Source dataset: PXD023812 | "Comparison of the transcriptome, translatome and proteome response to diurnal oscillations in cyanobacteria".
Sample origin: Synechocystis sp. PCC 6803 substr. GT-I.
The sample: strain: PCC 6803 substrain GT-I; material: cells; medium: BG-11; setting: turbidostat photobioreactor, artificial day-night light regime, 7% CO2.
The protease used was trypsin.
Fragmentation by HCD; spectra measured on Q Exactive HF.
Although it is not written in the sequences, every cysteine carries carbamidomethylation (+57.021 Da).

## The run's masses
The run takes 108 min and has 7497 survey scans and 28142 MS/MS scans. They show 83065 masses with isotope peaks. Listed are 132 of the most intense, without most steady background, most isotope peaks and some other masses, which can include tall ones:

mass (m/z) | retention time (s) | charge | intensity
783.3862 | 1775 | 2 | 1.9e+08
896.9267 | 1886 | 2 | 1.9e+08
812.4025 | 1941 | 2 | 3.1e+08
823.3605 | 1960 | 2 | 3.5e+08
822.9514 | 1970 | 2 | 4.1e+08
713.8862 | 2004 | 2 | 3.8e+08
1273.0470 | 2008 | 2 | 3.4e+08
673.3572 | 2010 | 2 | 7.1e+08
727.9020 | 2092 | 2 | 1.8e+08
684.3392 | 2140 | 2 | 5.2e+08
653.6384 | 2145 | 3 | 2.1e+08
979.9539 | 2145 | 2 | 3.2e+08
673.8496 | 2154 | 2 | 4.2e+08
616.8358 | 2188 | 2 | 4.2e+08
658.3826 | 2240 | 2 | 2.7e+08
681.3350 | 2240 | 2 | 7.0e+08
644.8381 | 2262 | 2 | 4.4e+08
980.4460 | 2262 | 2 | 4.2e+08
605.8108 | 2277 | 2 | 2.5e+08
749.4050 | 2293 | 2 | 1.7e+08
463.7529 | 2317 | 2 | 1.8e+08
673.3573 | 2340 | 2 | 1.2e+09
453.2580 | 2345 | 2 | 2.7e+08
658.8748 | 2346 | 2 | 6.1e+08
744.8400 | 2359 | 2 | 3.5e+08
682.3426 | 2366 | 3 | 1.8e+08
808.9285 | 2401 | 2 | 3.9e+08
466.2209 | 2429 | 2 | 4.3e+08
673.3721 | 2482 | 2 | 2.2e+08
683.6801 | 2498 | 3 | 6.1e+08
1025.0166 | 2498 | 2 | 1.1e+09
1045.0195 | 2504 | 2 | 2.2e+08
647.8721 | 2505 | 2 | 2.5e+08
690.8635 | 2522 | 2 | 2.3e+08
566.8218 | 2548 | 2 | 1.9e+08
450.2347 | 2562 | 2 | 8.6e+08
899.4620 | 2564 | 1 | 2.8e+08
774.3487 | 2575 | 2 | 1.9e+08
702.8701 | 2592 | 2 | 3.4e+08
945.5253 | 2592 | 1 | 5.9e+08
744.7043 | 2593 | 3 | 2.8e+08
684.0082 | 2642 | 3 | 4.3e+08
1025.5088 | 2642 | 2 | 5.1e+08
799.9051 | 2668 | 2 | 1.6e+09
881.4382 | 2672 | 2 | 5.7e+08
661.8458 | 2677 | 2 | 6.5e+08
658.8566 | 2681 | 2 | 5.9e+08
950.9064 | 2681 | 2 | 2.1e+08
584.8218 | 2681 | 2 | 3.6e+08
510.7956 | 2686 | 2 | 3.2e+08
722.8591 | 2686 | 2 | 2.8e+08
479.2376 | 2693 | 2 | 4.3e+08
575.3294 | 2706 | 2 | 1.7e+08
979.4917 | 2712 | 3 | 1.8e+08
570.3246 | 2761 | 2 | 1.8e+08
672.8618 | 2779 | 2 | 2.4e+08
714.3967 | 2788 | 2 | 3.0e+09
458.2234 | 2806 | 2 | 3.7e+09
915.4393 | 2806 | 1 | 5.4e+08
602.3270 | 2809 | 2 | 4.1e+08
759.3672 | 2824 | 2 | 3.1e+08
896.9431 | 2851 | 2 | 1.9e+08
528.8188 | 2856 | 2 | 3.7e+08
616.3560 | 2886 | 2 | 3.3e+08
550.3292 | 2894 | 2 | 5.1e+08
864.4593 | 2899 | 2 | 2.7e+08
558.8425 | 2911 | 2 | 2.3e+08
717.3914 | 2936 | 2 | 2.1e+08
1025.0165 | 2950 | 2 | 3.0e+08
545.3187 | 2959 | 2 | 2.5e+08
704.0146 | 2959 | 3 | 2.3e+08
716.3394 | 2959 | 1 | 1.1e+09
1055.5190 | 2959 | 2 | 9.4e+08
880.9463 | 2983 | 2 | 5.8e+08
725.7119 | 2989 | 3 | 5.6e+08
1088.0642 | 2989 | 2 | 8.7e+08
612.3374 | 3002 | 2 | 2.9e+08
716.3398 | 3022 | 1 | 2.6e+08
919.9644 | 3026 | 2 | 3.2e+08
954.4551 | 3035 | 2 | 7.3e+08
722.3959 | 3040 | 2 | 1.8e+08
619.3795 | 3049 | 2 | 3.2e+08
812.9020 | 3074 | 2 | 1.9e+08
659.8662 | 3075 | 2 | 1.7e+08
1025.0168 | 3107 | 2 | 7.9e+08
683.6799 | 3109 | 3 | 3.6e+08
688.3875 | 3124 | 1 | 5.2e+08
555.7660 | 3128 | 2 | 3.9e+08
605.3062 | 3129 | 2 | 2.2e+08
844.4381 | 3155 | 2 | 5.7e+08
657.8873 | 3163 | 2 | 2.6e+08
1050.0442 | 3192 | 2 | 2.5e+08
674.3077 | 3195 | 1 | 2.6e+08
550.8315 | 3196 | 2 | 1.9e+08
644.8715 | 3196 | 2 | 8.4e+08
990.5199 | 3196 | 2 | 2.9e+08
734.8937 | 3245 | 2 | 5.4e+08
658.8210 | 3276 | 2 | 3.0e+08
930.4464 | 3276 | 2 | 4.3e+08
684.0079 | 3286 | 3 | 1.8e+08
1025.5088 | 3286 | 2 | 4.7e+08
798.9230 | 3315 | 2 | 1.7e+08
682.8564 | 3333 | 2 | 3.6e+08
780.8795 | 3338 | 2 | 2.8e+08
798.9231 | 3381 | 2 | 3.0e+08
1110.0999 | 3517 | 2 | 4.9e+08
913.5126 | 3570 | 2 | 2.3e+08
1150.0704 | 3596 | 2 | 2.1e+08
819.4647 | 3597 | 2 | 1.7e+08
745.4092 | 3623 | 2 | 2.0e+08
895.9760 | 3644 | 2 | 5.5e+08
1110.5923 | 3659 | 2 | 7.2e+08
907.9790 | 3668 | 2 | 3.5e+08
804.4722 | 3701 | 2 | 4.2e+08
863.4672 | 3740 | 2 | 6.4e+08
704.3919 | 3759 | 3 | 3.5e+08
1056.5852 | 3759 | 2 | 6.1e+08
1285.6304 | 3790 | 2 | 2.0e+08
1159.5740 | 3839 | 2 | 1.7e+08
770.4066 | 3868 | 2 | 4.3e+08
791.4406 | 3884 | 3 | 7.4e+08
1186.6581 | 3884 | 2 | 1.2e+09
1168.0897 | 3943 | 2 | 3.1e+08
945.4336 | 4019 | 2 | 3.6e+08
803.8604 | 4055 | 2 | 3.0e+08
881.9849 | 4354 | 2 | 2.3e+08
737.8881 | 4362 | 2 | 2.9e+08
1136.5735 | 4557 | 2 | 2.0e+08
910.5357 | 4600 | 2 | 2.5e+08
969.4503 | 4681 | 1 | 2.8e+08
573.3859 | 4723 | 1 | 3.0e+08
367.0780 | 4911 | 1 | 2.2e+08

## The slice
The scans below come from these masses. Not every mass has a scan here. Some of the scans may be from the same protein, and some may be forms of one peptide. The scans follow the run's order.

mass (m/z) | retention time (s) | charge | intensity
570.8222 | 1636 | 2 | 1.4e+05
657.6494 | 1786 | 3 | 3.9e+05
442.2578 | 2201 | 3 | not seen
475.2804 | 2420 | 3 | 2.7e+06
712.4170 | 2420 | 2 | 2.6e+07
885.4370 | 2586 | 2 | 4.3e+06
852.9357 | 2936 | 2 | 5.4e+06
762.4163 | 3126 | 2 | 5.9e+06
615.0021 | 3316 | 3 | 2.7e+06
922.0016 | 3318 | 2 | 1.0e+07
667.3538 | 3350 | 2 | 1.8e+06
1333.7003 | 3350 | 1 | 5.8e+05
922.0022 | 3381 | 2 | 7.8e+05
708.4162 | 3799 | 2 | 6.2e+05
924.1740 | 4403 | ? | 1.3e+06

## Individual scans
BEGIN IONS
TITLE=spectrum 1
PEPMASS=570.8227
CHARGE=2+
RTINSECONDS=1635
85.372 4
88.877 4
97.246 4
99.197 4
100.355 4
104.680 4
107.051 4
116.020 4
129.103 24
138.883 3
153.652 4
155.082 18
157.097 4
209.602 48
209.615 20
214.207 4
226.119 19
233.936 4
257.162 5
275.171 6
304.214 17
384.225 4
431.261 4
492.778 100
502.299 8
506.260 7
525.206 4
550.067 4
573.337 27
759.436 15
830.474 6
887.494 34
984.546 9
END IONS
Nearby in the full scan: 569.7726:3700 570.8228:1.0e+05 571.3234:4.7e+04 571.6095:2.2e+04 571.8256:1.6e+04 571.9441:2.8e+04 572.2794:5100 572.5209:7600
Proposed sequence: GVPGASVAAGVQK (0.99)
Protein: C-phycocyanin beta subunit (cpcB, Q54714)
Ion assignments: y2 275.171; y4 431.261; y5 502.299; y6 573.337; y8 759.436; y9 830.474; y10 887.494; y11 984.546; y11^2+ 492.778; b2 157.097; y2-H2O 257.162; a2 129.103; PG internal 155.082; PGA internal 226.119

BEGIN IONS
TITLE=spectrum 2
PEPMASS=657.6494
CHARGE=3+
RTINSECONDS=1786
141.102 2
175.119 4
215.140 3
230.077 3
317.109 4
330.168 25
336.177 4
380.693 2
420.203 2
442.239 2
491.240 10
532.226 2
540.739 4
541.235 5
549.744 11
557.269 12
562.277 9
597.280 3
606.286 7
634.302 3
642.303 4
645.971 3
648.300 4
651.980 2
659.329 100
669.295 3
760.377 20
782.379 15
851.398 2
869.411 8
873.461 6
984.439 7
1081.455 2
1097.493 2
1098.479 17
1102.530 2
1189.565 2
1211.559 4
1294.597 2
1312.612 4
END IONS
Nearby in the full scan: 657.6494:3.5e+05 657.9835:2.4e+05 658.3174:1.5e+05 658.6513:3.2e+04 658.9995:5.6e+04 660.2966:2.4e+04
Proposed sequence: LGDRDPQSN(+0.98)NLTPAAMNR (0.90) or LGDRDPQSNN(+0.98)LTPAAMNR (0.10)
Too few site-determining ions to place the modification firmly.
Protein: Exopolyphosphatase (ppx, P74663)
Ion assignments (best match): y1 175.119; y3 420.203; y4 491.240; y5 562.277; y6 659.329; y6^2+ 330.168; y7 760.377; y7^2+ 380.693; y8 873.461; y10 1102.530; y11 1189.565; b4 442.239; b5 557.269; b7 782.379; b8 869.411; b9 984.439; b10 1098.479; b10^2+ 549.744; b11 1211.559; b11^2+ 606.286; b12 1312.612; y6-NH3 642.303; b8-H2O 851.398; b10-NH3 1081.455; b10-H2O^2+ 540.739; b10-NH3^2+ 541.235; b11-H2O^2+ 597.280; b12-H2O 1294.597; b12-NH3^2+ 648.300; p-NH3^3+ 651.980; LT internal 215.140; N(+0.98)N internal 230.077; SN(+0.98)N internal 317.109

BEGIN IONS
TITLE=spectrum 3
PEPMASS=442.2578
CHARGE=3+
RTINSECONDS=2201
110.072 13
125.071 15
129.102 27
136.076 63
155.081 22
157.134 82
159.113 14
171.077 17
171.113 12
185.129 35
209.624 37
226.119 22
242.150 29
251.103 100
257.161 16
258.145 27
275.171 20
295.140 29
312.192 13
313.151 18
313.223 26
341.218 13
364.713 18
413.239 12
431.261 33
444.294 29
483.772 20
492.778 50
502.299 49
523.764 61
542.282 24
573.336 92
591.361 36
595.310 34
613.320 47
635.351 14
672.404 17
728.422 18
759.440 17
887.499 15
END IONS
Compared with scan 1, this peptide measures about 184.12 Da heavier. The peaks in common include that scan's y2, y4, y5, y6, y8, y10 and y11^2+. Shifted by that mass: that scan's b2 to 341.218 (b4 here).
Proposed sequence: ALGVPGASVAAGVQK (0.99)
Protein: C-phycocyanin beta subunit (cpcB, Q54714)
Ion assignments: y2 275.171; y4 431.261; y5 502.299; y6 573.336; y7 672.404; y8 759.440; y10 887.499; y11^2+ 492.778; b2 185.129; b3 242.150; b4 341.218; y1-H2O 129.102; y2-H2O 257.161; y2-NH3 258.145; y11-H2O^2+ 483.772; b8-H2O 635.351; a2 157.134; a4 313.223; PG internal 155.081; LG internal 171.113; PGA internal 226.119; PGAS internal 313.151

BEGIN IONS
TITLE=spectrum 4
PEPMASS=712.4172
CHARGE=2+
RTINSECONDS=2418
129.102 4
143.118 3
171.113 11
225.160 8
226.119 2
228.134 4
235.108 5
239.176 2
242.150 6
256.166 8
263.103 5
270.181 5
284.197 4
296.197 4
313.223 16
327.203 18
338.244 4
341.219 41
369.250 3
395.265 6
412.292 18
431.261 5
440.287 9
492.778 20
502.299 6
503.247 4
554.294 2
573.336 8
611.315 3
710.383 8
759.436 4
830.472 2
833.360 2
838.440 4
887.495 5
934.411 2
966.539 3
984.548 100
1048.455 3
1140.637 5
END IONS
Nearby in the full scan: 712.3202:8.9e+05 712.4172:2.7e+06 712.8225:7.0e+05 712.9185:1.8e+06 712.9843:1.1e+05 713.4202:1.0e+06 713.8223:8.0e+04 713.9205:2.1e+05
Against scan 3, the neutral mass is about 99.07 Da heavier. Recurring here: that scan's y4, y5, y6, y8, y10 and y11^2+. Moved by the same mass: scan 3's b2 to 284.197 (b3 here), b3 to 341.219 (b4 here), b4 to 440.287 (b5 here).
Proposed sequence: VALGVPGASVAAGVQK (0.99)
Protein: C-phycocyanin beta subunit (cpcB, Q54714)
Ion assignments: y4 431.261; y5 502.299; y6 573.336; y8 759.436; y9 830.472; y10 887.495; y11 984.548; y11^2+ 492.778; y13 1140.637; b2 171.113; b3 284.197; b4 341.219; b5 440.287; y1-H2O 129.102; y11-H2O 966.539; a2 143.118; a4 313.223; a5 412.292; PGA internal 226.119; VQ internal 228.134; ALG internal 242.150; LGV internal 270.181

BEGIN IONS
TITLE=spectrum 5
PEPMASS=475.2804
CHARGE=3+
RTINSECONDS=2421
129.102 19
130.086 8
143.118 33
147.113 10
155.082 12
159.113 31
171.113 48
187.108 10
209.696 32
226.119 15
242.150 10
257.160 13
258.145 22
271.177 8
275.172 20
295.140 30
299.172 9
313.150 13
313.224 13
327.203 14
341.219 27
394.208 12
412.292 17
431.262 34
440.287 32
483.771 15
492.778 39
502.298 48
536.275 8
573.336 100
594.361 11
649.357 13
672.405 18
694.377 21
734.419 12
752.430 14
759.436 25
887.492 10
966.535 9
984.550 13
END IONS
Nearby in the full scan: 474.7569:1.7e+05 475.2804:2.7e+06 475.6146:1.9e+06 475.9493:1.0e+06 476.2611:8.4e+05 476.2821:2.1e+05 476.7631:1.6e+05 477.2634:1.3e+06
The same neutral mass as scan 4, in a different charge state and at about the same time. Shared peaks include scan 4's b5, y4, y5, y6, y8, y10, y11 and y11^2+.
Proposed sequence: VALGVPGASVAAGVQK (0.99)
Protein: C-phycocyanin beta subunit (cpcB, Q54714)
Ion assignments: y1 147.113; y2 275.172; y4 431.262; y5 502.298; y6 573.336; y7 672.405; y8 759.436; y10 887.492; y11 984.550; y11^2+ 492.778; b2 171.113; b4 341.219; b5 440.287; b7 594.361; b9 752.430; y1-H2O 129.102; y1-NH3 130.086; y2-H2O 257.160; y2-NH3 258.145; y11-H2O 966.535; y11-H2O^2+ 483.771; b9-H2O 734.419; a2 143.118; a4 313.224; a5 412.292; PG internal 155.082; SV-CO internal 159.113; SV internal 187.108; PGA internal 226.119; ALG internal 242.150; VAAG internal 299.172; PGAS internal 313.150

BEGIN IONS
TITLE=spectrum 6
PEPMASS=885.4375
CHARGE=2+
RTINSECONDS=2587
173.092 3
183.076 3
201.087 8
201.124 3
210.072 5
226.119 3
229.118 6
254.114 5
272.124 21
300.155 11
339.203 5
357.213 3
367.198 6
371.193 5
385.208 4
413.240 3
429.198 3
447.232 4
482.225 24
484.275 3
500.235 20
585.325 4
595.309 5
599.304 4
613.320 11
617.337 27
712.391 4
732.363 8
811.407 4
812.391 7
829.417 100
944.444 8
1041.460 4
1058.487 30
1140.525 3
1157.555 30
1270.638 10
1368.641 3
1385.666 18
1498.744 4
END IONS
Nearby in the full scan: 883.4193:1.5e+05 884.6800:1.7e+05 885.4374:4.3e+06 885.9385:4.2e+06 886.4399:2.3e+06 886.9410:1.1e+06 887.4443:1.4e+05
Proposed sequence: EAALDIVNDPNGITRGD (0.99)
Protein: C-phycocyanin beta subunit (cpcB, Q54714)
Ion assignments: y7 732.363; y8 829.417; y9 944.444; y10 1058.487; y11 1157.555; y12 1270.638; y13 1385.666; y14 1498.744; b2 201.087; b3 272.124; b4 385.208; b5 500.235; b6 613.320; b7 712.391; y8-H2O 811.407; y8-NH3 812.391; y10-NH3 1041.460; y11-NH3 1140.525; y13-NH3 1368.641; b2-H2O 183.076; b3-H2O 254.114; b4-H2O 367.198; b5-H2O 482.225; b6-H2O 595.309; a2 173.092; a4 357.213; a6 585.325; LD-CO internal 201.124; LD internal 229.118; ALD internal 300.155; AALD internal 371.193; ALDI internal 413.240

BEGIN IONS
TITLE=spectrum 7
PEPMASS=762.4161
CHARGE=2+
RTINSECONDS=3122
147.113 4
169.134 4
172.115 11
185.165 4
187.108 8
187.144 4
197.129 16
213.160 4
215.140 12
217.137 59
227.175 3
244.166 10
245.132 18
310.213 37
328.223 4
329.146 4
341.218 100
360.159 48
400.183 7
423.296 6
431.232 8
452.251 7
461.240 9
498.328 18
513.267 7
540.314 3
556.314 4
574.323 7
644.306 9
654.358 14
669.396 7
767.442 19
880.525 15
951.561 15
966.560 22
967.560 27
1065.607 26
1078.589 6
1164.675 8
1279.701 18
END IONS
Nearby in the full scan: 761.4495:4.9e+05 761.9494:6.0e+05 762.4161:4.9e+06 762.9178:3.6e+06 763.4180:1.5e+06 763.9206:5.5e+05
Proposed sequence: MIDVNALINAQPPK (0.99)
Protein: Slr0147 protein (slr0147, P74446)
Ion assignments: y1 147.113; y2 244.166; y3 341.218; y5 540.314; y6 654.358; y7 767.442; y8 880.525; y9 951.561; y10 1065.607; y11 1164.675; y12 1279.701; b2 245.132; b3 360.159; b6 644.306; y4-NH3 452.251; y11-NH3^2+ 574.323; a2 217.137; LI internal 227.175; DVN internal 329.146; DVNA internal 400.183

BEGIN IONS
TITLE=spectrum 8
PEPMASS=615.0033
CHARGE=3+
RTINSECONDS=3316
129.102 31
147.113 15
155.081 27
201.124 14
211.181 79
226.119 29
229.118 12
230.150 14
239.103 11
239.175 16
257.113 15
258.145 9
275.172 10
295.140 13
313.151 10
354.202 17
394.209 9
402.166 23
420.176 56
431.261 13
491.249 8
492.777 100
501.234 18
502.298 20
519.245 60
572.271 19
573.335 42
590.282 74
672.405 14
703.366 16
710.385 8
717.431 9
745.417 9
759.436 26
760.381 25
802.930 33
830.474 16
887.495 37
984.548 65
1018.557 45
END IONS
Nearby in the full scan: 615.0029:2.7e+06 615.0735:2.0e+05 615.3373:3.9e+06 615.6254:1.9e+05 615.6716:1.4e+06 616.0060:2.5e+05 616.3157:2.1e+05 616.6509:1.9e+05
Relative to scan 4, the neutral mass is about 419.17 Da heavier. Shared peaks include scan 4's y4, y5, y6, y8, y9, y10, y11 and y11^2+. Moved by the same mass: that scan's b2 to 590.282 (b5 here), b3 to 703.366 (b6 here), b4 to 760.381 (b7 here).
Proposed sequence: (+26.02)-ETYVALGVPGASVAAGVQK (0.90)
Protein: C-phycocyanin beta subunit (cpcB, Q54714)
Ion assignments: y1 147.113; y2 275.172; y4 431.261; y5 502.298; y6 573.335; y7 672.405; y8 759.436; y9 830.474; y10 887.495; y11 984.548; y11^2+ 492.777; b2 257.113; b3 420.176; b4 519.245; b5 590.282; b6 703.366; b7 760.381; y1-H2O 129.102; y2-NH3 258.145; b2-H2O 239.103; b3-H2O 402.166; b4-H2O 501.234; b5-H2O 572.271; a2 229.118; a4 491.249; PG internal 155.081; PGA internal 226.119; PGAS internal 313.151

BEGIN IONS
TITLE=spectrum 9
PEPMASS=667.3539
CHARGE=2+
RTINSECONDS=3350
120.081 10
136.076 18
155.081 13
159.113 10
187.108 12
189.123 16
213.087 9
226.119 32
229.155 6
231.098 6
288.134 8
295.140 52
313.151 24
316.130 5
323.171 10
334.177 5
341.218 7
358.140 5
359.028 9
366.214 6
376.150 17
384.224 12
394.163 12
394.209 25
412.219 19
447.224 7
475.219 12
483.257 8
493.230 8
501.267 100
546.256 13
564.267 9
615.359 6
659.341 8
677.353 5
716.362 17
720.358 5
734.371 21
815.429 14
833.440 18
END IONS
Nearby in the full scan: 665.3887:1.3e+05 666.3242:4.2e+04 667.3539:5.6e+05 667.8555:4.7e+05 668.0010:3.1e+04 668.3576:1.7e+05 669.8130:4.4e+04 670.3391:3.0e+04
Proposed sequence: ETYVALGVPGASVA (0.99)
Protein: C-phycocyanin beta subunit (cpcB, Q54714)
Ion assignments: y2 189.123; y6 501.267; b2 231.098; b3 394.163; b4 493.230; b5 564.267; b6 677.353; b7 734.371; b8 833.440; y6-H2O 483.257; b2-H2O 213.087; b3-H2O 376.150; b4-H2O 475.219; b5-H2O 546.256; b6-H2O 659.341; b7-H2O 716.362; b8-H2O 815.429; PG internal 155.081; SV-CO internal 159.113; SV internal 187.108; PGA internal 226.119; PGAS internal 313.151; YVA internal 334.177; VALG internal 341.218; PGASV internal 412.219; immonium Y 136.076

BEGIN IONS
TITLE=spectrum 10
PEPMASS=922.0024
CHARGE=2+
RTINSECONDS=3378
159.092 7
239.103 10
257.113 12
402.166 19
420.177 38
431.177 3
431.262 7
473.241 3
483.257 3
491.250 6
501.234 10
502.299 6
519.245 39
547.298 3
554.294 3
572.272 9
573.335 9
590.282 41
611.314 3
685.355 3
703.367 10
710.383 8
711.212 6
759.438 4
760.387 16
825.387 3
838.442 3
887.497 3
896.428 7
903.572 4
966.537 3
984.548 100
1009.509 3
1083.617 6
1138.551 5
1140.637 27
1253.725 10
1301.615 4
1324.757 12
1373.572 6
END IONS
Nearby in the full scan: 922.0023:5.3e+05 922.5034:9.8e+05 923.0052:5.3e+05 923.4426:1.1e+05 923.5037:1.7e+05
Same neutral mass as scan 8, at another charge. The peaks in common include that scan's b6, b7, y4, y5, y6, y8, y10 and y11.
Proposed sequence: (+26.02)-ETYVALGVPGASVAAGVQK (0.90)
Protein: C-phycocyanin beta subunit (cpcB, Q54714)
Ion assignments: y4 431.262; y5 502.299; y6 573.335; y8 759.438; y10 887.497; y11 984.548; y12 1083.617; y13 1140.637; y14 1253.725; y15 1324.757; b2 257.113; b3 420.177; b4 519.245; b5 590.282; b6 703.367; b7 760.387; y11-H2O 966.537; b2-H2O 239.103; b3-H2O 402.166; b4-H2O 501.234; b5-H2O 572.272; b6-H2O 685.355; a4 491.250; PGASVA internal 483.257

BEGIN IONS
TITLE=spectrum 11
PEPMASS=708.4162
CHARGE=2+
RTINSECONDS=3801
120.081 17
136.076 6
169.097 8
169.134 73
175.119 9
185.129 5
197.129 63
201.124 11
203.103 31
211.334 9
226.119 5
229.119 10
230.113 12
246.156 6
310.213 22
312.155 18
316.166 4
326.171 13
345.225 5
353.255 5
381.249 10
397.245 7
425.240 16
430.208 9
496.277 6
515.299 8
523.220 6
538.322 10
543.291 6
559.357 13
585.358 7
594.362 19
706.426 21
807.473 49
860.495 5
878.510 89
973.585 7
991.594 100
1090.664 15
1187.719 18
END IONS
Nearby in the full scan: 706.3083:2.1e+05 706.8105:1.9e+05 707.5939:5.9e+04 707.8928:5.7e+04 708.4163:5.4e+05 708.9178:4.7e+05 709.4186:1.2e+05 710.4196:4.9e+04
Proposed sequence: IDPVLATFTIVAR (0.99)
Protein: Exopolyphosphatase (ppx, P74663)
Ion assignments: y1 175.119; y2 246.156; y3 345.225; y5 559.357; y6 706.426; y7 807.473; y8 878.510; y9 991.594; y10 1090.664; y11 1187.719; y11^2+ 594.362; b2 229.119; b3 326.171; b4 425.240; b5 538.322; y8-H2O 860.495; y9-H2O 973.585; y11-H2O^2+ 585.358; a2 201.124; a4 397.245; PV-CO internal 169.134; LA internal 185.129; PV internal 197.129; PVL internal 310.213; DPV internal 312.155; PVLA internal 381.249; immonium F 120.081

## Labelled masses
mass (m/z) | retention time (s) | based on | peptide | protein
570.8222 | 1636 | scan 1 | GVPGASVAAGVQK | cpcB
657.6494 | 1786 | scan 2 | LGDRDPQSN(+0.98)NLTPAAMNR (site uncertain) | ppx
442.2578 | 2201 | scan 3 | ALGVPGASVAAGVQK | cpcB
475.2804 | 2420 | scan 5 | VALGVPGASVAAGVQK | cpcB
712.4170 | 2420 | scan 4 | VALGVPGASVAAGVQK | cpcB
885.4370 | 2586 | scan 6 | EAALDIVNDPNGITRGD | cpcB
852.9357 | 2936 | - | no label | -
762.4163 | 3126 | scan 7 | MIDVNALINAQPPK | Slr0147 protein (P74446)
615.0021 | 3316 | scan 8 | (+26.02)-ETYVALGVPGASVAAGVQK | cpcB
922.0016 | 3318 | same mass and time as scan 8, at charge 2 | (+26.02)-ETYVALGVPGASVAAGVQK | cpcB
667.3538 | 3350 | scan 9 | ETYVALGVPGASVA | cpcB
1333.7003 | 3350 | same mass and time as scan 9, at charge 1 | ETYVALGVPGASVA | cpcB
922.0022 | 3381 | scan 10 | (+26.02)-ETYVALGVPGASVAAGVQK | cpcB
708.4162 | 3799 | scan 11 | IDPVLATFTIVAR | ppx
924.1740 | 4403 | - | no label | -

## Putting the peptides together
- Scans 1, 3, 4, 5, 6, 8, 9 and 10: 6 peptides of C-phycocyanin beta subunit (cpcB, Q54714). These scans cover residues 115-133 and 136-152 of its 172 residues.
- Scans 2 and 11: 2 peptides of Exopolyphosphatase (ppx, P74663). These scans cover residues 31-43 and 50-67 of its 540 residues.